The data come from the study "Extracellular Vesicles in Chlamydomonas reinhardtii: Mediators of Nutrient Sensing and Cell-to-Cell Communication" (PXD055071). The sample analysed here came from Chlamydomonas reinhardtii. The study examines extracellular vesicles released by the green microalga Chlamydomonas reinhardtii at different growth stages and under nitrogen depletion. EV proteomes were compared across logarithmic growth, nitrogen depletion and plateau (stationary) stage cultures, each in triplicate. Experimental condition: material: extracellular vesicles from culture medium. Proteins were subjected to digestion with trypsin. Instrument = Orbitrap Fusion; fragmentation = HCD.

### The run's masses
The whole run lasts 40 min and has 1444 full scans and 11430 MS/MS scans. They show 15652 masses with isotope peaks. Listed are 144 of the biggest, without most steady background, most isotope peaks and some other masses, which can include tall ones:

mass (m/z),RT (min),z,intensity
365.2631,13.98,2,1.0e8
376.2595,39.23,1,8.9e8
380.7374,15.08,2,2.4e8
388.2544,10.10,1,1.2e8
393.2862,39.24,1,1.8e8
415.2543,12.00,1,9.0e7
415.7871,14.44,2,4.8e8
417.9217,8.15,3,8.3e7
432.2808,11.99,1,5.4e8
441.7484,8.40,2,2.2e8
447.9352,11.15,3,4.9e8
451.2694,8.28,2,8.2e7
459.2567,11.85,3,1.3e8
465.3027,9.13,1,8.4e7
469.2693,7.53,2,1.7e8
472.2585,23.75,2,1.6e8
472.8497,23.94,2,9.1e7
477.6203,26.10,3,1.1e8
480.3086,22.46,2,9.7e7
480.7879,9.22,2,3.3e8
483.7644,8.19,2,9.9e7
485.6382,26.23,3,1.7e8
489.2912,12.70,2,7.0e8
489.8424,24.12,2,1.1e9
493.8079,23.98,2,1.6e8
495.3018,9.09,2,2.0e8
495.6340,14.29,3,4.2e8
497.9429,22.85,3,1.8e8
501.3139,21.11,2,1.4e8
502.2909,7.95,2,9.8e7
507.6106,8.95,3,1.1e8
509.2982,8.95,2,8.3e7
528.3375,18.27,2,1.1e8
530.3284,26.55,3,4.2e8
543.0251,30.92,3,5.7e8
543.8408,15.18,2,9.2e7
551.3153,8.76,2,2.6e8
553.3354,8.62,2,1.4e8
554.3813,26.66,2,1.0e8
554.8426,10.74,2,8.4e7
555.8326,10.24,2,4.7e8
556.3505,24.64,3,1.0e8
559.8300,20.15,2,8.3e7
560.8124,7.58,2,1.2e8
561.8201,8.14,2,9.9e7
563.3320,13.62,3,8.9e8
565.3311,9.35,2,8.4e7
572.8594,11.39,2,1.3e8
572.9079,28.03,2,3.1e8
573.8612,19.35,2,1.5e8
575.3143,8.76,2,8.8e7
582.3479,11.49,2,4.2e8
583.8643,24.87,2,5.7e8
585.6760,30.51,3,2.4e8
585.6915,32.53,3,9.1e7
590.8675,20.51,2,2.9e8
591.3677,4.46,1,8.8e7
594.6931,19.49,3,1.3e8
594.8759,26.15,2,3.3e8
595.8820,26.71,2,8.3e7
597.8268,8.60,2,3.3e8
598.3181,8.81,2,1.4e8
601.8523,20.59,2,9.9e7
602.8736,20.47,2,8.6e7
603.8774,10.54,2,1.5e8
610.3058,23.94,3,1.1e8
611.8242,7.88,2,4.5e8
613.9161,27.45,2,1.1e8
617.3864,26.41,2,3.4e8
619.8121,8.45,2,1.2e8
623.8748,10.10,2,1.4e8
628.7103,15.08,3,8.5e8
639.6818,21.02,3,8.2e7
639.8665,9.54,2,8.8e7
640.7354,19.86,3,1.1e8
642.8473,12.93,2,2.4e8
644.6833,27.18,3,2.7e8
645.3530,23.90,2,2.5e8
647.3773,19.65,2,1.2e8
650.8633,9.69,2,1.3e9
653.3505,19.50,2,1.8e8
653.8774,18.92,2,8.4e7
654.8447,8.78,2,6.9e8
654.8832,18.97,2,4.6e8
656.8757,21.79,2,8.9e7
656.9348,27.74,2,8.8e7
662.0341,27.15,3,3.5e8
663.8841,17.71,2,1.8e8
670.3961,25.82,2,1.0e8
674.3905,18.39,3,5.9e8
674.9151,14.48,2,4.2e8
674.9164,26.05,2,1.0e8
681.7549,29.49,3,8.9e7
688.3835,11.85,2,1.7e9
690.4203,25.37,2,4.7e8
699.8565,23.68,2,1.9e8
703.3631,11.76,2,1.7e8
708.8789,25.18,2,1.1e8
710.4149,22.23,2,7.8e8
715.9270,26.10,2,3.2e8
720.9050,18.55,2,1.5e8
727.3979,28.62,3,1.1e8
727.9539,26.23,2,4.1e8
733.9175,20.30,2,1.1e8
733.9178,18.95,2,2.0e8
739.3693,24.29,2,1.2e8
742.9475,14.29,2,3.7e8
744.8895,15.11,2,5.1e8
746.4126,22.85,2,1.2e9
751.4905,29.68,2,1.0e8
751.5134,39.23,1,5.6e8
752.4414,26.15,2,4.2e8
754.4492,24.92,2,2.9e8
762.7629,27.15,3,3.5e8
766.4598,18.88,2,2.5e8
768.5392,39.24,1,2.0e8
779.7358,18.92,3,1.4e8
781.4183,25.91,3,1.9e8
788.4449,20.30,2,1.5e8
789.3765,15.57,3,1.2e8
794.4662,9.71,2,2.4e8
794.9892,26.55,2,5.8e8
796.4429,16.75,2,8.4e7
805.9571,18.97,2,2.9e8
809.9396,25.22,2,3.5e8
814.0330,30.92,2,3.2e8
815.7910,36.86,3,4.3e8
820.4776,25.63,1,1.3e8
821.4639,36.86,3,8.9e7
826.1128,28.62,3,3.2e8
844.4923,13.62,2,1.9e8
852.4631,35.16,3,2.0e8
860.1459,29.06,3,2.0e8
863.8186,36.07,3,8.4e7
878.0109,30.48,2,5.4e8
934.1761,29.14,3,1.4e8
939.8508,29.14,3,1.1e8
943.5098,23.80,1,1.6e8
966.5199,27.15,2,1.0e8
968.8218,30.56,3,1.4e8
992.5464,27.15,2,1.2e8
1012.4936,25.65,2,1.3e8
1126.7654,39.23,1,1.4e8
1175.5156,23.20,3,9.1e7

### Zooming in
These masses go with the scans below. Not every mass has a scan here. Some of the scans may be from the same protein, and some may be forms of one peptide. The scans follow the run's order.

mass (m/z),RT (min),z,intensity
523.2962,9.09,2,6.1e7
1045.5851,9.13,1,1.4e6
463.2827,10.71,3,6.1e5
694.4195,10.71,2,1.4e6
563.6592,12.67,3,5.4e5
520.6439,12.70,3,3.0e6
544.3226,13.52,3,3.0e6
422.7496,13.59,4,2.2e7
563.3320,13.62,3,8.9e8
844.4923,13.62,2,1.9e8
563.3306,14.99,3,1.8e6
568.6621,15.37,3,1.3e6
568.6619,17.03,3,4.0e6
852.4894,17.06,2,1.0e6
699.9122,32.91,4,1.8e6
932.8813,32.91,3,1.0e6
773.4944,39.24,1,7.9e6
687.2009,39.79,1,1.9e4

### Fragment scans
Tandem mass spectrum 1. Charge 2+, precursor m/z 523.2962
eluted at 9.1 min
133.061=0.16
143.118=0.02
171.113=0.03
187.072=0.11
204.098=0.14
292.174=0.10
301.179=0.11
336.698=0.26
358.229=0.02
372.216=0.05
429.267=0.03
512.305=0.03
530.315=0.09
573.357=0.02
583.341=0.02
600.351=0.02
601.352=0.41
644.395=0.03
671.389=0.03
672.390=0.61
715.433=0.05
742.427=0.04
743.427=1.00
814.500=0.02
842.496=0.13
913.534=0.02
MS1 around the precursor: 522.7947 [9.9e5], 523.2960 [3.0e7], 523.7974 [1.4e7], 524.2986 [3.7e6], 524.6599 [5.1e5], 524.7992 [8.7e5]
Best candidate: (tmt)-GAATAAAVAN 0.99
From: Uncharacterized protein (CHLRE_09g392867v5, A0A2K3DCH9)
Interpreted peaks:
ion	m/z
y1	133.061
int AV-CO	143.118
int AV	171.113
y2-NH3	187.072
y2	204.098
b2	358.229
b3	429.267
b4-H2O	512.305
b4	530.315
a5	573.357
b5-H2O	583.341
b5	601.352
a6	644.395
b6	672.390
a7	715.433
b7	743.427
a8	814.500
b8	842.496
b9	913.534

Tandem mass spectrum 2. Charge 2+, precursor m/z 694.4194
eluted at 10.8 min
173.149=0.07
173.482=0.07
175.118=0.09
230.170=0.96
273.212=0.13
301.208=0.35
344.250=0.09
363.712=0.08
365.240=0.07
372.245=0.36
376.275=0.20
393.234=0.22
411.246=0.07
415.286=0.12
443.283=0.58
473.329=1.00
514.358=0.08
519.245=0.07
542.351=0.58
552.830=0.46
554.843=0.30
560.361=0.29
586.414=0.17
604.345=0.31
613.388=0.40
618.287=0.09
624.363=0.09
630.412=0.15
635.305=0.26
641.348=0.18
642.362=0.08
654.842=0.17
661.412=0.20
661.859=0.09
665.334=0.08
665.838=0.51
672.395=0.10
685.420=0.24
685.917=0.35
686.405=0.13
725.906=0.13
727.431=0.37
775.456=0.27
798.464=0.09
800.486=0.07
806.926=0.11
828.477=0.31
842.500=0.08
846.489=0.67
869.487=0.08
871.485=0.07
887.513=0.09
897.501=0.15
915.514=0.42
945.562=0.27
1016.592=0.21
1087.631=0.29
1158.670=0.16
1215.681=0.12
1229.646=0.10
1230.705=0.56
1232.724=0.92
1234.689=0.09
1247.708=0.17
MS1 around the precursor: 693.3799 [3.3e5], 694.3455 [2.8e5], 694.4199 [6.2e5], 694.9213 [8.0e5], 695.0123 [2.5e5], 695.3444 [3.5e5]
Best candidate: (tmt)-AAAVANTSPK(tmt) 0.99
From: Uncharacterized protein (CHLRE_09g392867v5, A0A2K3DCH9)
Interpreted peaks:
ion	m/z
intact tag	230.170
a1	273.212
b1	301.208
a2	344.250
b2	372.245
y1	376.275
a3	415.286
b3	443.283
y2	473.329
a4	514.358
b4	542.351
y3	560.361
b5	613.388
y4	661.412
precursor-H2O^2	685.420
precursor-H2O^2 isotope	685.917
b6	727.431
y5	775.456
a7	800.486
b7	828.477
y6	846.489
a8	887.513
b8-H2O	897.501
b8	915.514
y7	945.562
y8	1016.592
y9	1087.631

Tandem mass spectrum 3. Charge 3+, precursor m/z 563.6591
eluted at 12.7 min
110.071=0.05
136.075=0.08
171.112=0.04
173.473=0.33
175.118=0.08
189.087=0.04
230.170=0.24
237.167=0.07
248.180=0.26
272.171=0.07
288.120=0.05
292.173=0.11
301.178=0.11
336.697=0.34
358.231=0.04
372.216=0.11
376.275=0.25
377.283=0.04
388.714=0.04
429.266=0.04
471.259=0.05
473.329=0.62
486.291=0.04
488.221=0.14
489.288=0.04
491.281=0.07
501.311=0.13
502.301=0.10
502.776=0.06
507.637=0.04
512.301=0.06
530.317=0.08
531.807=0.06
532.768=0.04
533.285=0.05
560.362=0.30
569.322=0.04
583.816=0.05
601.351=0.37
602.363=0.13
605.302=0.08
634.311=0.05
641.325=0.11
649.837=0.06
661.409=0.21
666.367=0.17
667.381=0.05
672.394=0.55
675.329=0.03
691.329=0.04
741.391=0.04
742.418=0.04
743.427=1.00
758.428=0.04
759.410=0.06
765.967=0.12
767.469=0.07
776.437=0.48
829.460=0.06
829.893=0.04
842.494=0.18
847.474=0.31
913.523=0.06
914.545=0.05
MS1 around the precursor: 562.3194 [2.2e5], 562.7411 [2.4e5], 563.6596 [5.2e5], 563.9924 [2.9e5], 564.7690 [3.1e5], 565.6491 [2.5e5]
Relative to scan 2, the neutral mass is about 301.13 Da heavier. Recurring here: scan 2's y1, y2, y3 and y4.
Best candidate: (tmt)-GAATAAAVAN(deam)TSPK(tmt) 0.99
From: Uncharacterized protein (CHLRE_09g392867v5, A0A2K3DCH9)
Interpreted peaks:
ion	m/z
int AV	171.112
int TS	189.087
intact tag	230.170
y2^2	237.167
y3-NH3^2	272.171
int AN(deam)T	288.120
b2	358.231
y1	376.275
b3	429.266
y2	473.329
b4-H2O	512.301
b4	530.317
y3	560.362
b5	601.351
y4	661.409
y12^2	666.367
b6	672.394
b7	743.427
y5-H2O	758.428
y5-NH3	759.410
y5	776.437
y6-H2O	829.460
b8	842.494
y6	847.474
b9	913.523

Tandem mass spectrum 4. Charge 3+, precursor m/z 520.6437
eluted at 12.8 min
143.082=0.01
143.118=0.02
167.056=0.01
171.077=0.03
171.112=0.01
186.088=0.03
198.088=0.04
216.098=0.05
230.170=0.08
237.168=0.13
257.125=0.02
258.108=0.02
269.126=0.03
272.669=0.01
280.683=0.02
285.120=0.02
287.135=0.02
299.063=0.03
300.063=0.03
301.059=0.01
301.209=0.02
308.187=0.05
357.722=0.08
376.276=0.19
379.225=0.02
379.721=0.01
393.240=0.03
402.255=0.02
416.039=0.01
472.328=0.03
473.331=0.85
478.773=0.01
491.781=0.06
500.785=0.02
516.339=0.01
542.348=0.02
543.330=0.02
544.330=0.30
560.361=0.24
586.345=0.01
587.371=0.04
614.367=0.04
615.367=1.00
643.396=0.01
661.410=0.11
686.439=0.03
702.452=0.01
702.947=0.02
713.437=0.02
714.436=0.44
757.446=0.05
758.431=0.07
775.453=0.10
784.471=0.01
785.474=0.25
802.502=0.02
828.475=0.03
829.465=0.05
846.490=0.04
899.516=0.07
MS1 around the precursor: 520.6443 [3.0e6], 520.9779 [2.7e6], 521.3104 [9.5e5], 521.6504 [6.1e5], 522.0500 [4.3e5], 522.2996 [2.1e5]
Relative to scan 2, the neutral mass is about 172.09 Da heavier. Shared peaks include that scan's b1, y1, y2, y3, y4, y5 and y6. Moved by the same mass: that scan's b2 to 544.330 (b4 here), b3 to 615.367 (b5 here), b4 to 714.436 (b6 here), b5 to 785.474 (b7 here), b6 to 899.516 (b8 here).
Best candidate: (tmt)-ATAAAVANTSPK(tmt) 0.99
From: Uncharacterized protein (CHLRE_09g392867v5, A0A2K3DCH9)
Interpreted peaks:
ion	m/z
int AA	143.082
int AV-CO	143.118
int AV	171.112
int AN	186.088
int NT-H2O	198.088
int NT	216.098
intact tag	230.170
y2^2	237.168
int ANT-H2O	269.126
y3^2	280.683
int ANT	287.135
b1	301.209
y1	376.276
y5-H2O^2	379.225
b2	402.255
y2	473.331
a4	516.339
y3-H2O	542.348
y3-NH3	543.330
b4	544.330
y3	560.361
a5	587.371
b5	615.367
y4-H2O	643.396
y4	661.410
a6	686.439
b6	714.436
y5-H2O	757.446
y5-NH3	758.431
y5	775.453
b7	785.474
y6-H2O	828.475
y6-NH3	829.465
y6	846.490
b8	899.516

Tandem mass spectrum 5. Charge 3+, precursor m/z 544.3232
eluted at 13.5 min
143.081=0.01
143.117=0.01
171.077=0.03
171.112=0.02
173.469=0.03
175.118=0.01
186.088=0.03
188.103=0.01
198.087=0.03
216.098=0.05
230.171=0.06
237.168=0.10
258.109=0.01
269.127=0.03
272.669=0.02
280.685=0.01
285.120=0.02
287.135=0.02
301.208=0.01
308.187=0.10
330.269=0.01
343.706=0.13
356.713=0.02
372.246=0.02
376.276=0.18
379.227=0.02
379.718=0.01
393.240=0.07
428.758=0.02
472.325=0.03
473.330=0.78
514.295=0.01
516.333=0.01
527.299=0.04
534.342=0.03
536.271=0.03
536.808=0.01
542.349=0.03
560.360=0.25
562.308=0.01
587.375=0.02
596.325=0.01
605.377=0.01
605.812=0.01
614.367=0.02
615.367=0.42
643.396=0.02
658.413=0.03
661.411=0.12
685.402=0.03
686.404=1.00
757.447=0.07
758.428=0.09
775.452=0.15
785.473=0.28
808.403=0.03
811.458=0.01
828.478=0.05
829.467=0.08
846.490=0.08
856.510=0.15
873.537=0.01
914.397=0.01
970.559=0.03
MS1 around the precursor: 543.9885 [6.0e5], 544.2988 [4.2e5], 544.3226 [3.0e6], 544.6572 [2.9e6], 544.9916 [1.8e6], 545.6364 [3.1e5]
Relative to scan 4, this peptide measures about 71.04 Da heavier. Shared peaks include scan 4's y1, y2, y2^2, y3, y3^2, y4, y5 and y6. Moved by the same mass: that scan's b4 to 615.367 (b5 here), b5 to 686.404 (b6 here), b6 to 785.473 (b7 here), b7 to 856.510 (b8 here), b8 to 970.559 (b9 here).
Best candidate: (tmt)-AATAAAVANTSPK(tmt) 0.99
From: Uncharacterized protein (CHLRE_09g392867v5, A0A2K3DCH9)
Interpreted peaks:
ion	m/z
int AA	143.081
int AV-CO	143.117
int AV	171.112
int AN	186.088
int NT-CO	188.103
int NT-H2O	198.087
int NT	216.098
intact tag	230.171
y2^2	237.168
int ANT-H2O	269.127
y3^2	280.685
int ANT	287.135
b1	301.208
b2	372.246
y1	376.276
y5-H2O^2	379.227
y5-NH3^2	379.718
y2	473.330
y3-H2O	542.349
y3	560.360
a5	587.375
b5	615.367
y4-H2O	643.396
a6	658.413
y4	661.411
b6	686.404
y5-H2O	757.447
y5-NH3	758.428
y5	775.452
b7	785.473
y6-H2O	828.478
y6-NH3	829.467
y6	846.490
b8	856.510
b9	970.559

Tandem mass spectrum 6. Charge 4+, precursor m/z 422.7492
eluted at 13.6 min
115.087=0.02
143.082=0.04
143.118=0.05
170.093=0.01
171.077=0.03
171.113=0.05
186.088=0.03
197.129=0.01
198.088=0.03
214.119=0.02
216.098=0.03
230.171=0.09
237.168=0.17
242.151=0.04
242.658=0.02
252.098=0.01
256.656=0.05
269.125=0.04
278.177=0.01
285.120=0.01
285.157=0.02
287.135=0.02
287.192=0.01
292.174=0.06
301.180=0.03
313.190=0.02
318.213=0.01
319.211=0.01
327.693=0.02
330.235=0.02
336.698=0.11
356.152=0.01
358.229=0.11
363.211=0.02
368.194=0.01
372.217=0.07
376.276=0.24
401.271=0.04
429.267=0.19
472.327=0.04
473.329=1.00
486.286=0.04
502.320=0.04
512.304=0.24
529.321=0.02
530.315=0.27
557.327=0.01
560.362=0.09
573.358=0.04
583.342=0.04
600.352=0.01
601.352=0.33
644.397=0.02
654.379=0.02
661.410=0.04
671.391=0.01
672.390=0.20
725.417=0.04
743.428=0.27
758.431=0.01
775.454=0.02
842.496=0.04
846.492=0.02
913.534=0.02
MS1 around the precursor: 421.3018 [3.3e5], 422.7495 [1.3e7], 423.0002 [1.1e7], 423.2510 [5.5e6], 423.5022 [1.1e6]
Relative to scan 3, this peptide measures about 0.99 Da lighter. Recurring here: that scan's b7, b8, b9, y1, y2, y2^2, y3 and y4. Shifted by that mass: that scan's y5 to 775.454, y6 to 846.492.
Best candidate: (tmt)-GAATAAAVANTSPK(tmt) 0.99
From: Uncharacterized protein (CHLRE_09g392867v5, A0A2K3DCH9)
Interpreted peaks:
ion	m/z
int AA-CO	115.087
int AA	143.082
int AV-CO	143.118
int AV	171.113
int AN	186.088
int NT-H2O	198.088
int AAA	214.119
int NT	216.098
intact tag	230.171
y2^2	237.168
int AAV	242.151
int ANT-H2O	269.125
int VAN	285.157
int ANT	287.135
b1	287.192
int AAAV	313.190
a2	330.235
b2	358.229
y1	376.276
a3	401.271
b3	429.267
y2	473.329
a4	502.320
b4-H2O	512.304
b4	530.315
y3	560.362
a5	573.358
b5-H2O	583.342
b5	601.352
a6	644.397
b6-H2O	654.379
y4	661.410
b6	672.390
b7-H2O	725.417
b7	743.428
y5-NH3	758.431
y5	775.454
b8	842.496
y6	846.492
b9	913.534

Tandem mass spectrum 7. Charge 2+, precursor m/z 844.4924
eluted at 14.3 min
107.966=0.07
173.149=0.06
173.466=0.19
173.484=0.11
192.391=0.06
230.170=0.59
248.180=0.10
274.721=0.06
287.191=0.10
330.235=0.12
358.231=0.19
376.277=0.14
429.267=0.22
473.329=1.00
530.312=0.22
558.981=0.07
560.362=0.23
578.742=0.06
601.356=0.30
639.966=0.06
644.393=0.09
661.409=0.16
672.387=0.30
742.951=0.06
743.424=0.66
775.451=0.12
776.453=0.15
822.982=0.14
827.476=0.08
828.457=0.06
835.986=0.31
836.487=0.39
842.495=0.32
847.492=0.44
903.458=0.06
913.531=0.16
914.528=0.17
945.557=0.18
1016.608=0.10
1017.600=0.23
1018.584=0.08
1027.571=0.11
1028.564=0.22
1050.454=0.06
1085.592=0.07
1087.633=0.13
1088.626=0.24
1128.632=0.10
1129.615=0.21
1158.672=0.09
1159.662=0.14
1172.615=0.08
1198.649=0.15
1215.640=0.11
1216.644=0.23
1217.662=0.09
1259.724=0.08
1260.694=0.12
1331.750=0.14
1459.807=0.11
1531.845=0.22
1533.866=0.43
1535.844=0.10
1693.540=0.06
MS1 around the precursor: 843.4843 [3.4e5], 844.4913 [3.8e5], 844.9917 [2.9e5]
The same neutral mass as scan 6, in a different charge state. Shared peaks include scan 6's b7, b8, b9, y1, y2, y3, y4 and y5.
Best candidate: (tmt)-GAATAAAVANTSPK(tmt) 0.99
From: Uncharacterized protein (CHLRE_09g392867v5, A0A2K3DCH9)
Interpreted peaks:
ion	m/z
intact tag	230.170
b1	287.191
a2	330.235
b2	358.231
y1	376.277
b3	429.267
y2	473.329
b4	530.312
y3	560.362
b5	601.356
y4-NH3	644.393
y4	661.409
b6	672.387
b7	743.424
y5	775.451
precursor-NH3^2	835.986
precursor-NH3^2 isotope	836.487
b8	842.495
b9	913.531
b9 isotope	914.528
y7	945.557
y8	1016.608
b10	1027.571
y9	1087.633
b11	1128.632
y10	1158.672
b12	1215.640
y11	1259.724

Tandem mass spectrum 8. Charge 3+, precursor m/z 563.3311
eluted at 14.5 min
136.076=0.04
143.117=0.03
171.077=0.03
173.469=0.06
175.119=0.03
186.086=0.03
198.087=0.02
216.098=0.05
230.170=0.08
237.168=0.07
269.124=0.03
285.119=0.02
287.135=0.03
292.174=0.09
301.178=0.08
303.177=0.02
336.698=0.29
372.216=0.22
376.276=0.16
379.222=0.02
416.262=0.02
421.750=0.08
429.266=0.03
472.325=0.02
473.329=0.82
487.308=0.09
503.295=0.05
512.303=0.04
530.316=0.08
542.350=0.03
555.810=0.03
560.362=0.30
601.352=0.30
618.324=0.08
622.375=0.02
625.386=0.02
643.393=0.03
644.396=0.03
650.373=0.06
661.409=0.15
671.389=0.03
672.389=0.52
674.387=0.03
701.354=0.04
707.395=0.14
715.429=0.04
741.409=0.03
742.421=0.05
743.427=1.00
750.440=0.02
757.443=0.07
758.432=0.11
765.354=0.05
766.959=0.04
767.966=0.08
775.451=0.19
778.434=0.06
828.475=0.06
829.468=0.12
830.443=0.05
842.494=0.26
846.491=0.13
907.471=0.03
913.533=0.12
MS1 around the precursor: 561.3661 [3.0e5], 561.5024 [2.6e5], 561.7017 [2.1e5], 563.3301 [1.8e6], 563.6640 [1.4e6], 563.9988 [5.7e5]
Same neutral mass as scan 7, at another charge and at about the same time. The peaks in common include scan 7's b7, b8, b9, y1, y2, y3, y4 and y5.
Best candidate: (tmt)-GAATAAAVANTSPK(tmt) 0.99
From: Uncharacterized protein (CHLRE_09g392867v5, A0A2K3DCH9)
Interpreted peaks:
ion	m/z
int AN	186.086
int NT-H2O	198.087
int NT	216.098
intact tag	230.170
y2^2	237.168
int ANT-H2O	269.124
int ANT	287.135
y1	376.276
y5-H2O^2	379.222
b3	429.266
y2	473.329
b4-H2O	512.303
b4	530.316
y3-H2O	542.350
y3	560.362
b5	601.352
y4-H2O	643.393
a6	644.396
y4	661.409
b6	672.389
a7	715.429
b7	743.427
y5-H2O	757.443
y5-NH3	758.432
y5	775.451
y6-H2O	828.475
y6-NH3	829.468
b8	842.494
y6	846.491
b9	913.533

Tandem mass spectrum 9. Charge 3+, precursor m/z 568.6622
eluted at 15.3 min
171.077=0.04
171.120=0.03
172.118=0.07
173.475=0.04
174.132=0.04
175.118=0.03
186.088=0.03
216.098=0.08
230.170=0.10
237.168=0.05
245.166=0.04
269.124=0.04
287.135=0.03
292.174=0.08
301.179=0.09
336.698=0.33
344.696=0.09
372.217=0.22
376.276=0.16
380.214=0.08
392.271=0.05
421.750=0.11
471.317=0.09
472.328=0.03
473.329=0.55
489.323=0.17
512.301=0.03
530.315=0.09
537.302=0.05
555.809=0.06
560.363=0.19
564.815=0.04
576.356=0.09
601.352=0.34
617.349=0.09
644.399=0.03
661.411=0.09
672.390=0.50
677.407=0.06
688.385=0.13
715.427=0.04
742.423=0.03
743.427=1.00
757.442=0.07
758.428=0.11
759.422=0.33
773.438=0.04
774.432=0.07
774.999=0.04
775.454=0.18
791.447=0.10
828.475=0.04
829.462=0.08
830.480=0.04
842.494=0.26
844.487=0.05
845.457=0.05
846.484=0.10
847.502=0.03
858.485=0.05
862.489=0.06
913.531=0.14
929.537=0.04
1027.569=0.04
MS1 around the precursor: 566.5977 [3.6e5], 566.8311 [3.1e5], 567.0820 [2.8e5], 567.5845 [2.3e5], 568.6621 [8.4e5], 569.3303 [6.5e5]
Compared with scan 8, this peptide measures about 15.99 Da heavier. The peaks in common include that scan's b4, b5, b6, b7, b8, b9 and y1. Shifted by that mass, divided by the ion's charge: scan 8's y2 to 489.323, y2^2 to 245.166, y3 to 576.356, y4 to 677.407, y5 to 791.447.
Best candidate: (tmt)-GAATAAAVANTSP(ox)K(tmt) 0.70
From: Uncharacterized protein (CHLRE_09g392867v5, A0A2K3DCH9), if the peptide is right
Interpreted peaks:
ion	m/z
int AN	186.088
int NT	216.098
intact tag	230.170
y2^2	245.166
int ANT-H2O	269.124
int ANT	287.135
y1	376.276
y2-H2O	471.317
y2	489.323
b4-H2O	512.301
b4	530.315
y3	576.356
b5	601.352
a6	644.399
b6	672.390
y4	677.407
a7	715.427
b7	743.427
y5-H2O	773.438
y5	791.447
b8	842.494
y6-NH3	845.457
y6	862.489
b9	913.531
b10	1027.569

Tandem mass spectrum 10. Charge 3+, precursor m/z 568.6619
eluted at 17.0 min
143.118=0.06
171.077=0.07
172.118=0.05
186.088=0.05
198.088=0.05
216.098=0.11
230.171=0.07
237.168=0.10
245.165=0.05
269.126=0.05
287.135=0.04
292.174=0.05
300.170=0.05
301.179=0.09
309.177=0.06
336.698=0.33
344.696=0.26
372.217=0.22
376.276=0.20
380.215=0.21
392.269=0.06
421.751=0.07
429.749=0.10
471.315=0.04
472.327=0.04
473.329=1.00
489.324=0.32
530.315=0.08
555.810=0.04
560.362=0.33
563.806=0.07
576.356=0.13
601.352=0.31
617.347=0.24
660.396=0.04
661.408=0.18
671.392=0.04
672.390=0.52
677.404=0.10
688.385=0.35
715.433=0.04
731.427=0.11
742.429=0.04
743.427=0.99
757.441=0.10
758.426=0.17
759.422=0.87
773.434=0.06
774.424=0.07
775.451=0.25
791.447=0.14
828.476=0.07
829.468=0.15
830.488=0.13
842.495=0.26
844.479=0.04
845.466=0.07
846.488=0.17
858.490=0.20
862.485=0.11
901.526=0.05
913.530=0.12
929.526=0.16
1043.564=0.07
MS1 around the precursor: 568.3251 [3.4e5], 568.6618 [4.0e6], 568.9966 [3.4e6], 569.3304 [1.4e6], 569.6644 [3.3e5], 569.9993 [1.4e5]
Best candidate: no peptide assigned

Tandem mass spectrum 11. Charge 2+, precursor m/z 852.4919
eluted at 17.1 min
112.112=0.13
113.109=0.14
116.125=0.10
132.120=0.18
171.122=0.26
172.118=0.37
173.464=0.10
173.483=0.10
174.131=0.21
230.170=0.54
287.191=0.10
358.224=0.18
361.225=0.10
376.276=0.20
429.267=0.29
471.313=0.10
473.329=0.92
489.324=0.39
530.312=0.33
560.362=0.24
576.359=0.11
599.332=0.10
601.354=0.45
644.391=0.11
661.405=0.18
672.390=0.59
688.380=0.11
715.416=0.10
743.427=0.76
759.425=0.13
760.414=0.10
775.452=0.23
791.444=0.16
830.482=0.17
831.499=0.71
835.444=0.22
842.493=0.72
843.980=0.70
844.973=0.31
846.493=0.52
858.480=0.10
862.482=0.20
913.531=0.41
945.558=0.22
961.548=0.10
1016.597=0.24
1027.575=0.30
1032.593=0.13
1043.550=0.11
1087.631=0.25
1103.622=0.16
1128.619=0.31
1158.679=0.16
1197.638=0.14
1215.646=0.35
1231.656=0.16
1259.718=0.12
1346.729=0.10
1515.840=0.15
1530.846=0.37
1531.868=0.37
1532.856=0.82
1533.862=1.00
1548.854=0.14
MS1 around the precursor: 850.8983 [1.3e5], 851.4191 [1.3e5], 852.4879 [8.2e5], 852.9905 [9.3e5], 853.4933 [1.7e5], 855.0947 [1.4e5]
Relative to scan 8, this peptide measures about 16.00 Da heavier. Recurring here: that scan's b3, b4, b5, b6, b7, b8, b9 and y1. Shifted by that mass: that scan's y2 to 489.324, y3 to 576.359, y5 to 791.444, y6 to 862.482.
Best candidate: (tmt)-GAATAAAVANTSP(ox)K(tmt) 0.75
From: Uncharacterized protein (CHLRE_09g392867v5, A0A2K3DCH9), if the peptide is right
Interpreted peaks:
ion	m/z
intact tag	230.170
b1	287.191
b2	358.224
y1	376.276
b3	429.267
y2-H2O	471.313
y2	489.324
b4	530.312
y3	576.359
b5	601.354
a6	644.391
b6	672.390
b7	743.427
y5	791.444
b8	842.493
precursor-NH3^2	843.980
y6	862.482
b9	913.531
y7	961.548
b10	1027.575
y8	1032.593
y9	1103.622
b11	1128.619
b12-H2O	1197.638
b12	1215.646
y12	1346.729

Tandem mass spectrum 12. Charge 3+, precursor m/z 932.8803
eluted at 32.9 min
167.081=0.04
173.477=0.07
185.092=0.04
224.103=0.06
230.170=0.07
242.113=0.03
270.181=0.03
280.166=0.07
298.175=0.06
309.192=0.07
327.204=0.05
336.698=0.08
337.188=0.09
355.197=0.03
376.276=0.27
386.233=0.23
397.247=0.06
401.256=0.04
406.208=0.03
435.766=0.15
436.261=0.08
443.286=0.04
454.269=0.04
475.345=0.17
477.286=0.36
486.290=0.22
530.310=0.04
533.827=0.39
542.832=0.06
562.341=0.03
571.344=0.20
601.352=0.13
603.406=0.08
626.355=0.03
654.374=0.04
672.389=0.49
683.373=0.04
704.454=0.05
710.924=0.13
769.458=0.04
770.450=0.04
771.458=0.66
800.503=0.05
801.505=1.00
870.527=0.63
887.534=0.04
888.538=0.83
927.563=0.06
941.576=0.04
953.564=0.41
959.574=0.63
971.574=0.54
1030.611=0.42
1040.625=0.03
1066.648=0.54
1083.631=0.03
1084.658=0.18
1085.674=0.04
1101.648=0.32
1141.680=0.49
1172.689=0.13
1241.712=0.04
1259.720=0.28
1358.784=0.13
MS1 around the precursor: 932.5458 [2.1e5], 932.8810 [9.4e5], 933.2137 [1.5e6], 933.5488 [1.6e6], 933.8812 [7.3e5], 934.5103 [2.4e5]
Best candidate: (tmt)-AAASAAVVTIGPSIVSAAAASPTQVK(tmt) 0.99
From: Uncharacterized protein (CHLRE_09g392867v5, A0A2K3DCH9)
Interpreted peaks:
ion	m/z
int PS-H2O	167.081
int PS	185.092
int GPS-H2O	224.103
intact tag	230.170
int GPS	242.113
int AVV	270.181
int PSI-H2O	280.166
int PSI	298.175
int IGPS	355.197
y1	376.276
int PSIV	397.247
y5^2	401.256
y6-H2O^2	435.766
y6-NH3^2	436.261
b3	443.286
y2	475.345
b4	530.310
b5	601.352
y3	603.406
b6-H2O	654.374
b6	672.389
y4	704.454
b7	771.458
y5	801.505
b8	870.527
y6	888.538
b9-H2O	953.564
y7	959.574
b9	971.574
y8	1030.611
b10-H2O	1066.648
y9-H2O	1083.631
b10	1084.658
y9	1101.648
b11	1141.680
y10	1172.689
y11-H2O	1241.712
y11	1259.720
y12	1358.784

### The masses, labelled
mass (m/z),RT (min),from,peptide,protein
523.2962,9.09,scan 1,(tmt)-GAATAAAVAN,Uncharacterized protein (A0A2K3DCH9)
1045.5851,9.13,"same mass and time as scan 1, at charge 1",(tmt)-GAATAAAVAN,Uncharacterized protein (A0A2K3DCH9)
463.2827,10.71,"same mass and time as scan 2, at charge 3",(tmt)-AAAVANTSPK(tmt),Uncharacterized protein (A0A2K3DCH9)
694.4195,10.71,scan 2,(tmt)-AAAVANTSPK(tmt),Uncharacterized protein (A0A2K3DCH9)
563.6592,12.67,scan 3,(tmt)-GAATAAAVAN(deam)TSPK(tmt),Uncharacterized protein (A0A2K3DCH9)
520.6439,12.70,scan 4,(tmt)-ATAAAVANTSPK(tmt),Uncharacterized protein (A0A2K3DCH9)
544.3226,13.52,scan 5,(tmt)-AATAAAVANTSPK(tmt),Uncharacterized protein (A0A2K3DCH9)
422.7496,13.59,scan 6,(tmt)-GAATAAAVANTSPK(tmt),Uncharacterized protein (A0A2K3DCH9)
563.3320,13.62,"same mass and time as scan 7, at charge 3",(tmt)-GAATAAAVANTSPK(tmt),Uncharacterized protein (A0A2K3DCH9)
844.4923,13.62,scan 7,(tmt)-GAATAAAVANTSPK(tmt),Uncharacterized protein (A0A2K3DCH9)
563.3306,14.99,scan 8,(tmt)-GAATAAAVANTSPK(tmt),Uncharacterized protein (A0A2K3DCH9)
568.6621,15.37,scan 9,(tmt)-GAATAAAVANTSP(ox)K(tmt) (uncertain),"Uncharacterized protein (A0A2K3DCH9), if the peptide is right"
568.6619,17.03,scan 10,unassigned,-
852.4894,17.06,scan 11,(tmt)-GAATAAAVANTSP(ox)K(tmt) (uncertain),"Uncharacterized protein (A0A2K3DCH9), if the peptide is right"
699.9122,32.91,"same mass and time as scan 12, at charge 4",(tmt)-AAASAAVVTIGPSIVSAAAASPTQVK(tmt),Uncharacterized protein (A0A2K3DCH9)
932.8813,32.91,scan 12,(tmt)-AAASAAVVTIGPSIVSAAAASPTQVK(tmt),Uncharacterized protein (A0A2K3DCH9)
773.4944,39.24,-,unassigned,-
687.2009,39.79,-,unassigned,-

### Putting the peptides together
- Scans 1, 2, 3, 4, 5, 6, 7, 8 and 12: 6 peptides of Uncharacterized protein (CHLRE_09g392867v5, A0A2K3DCH9). These scans cover residues 2957-2970 and 2979-3004 of its 4389 residues. Scans 9 and 11 may belong here too.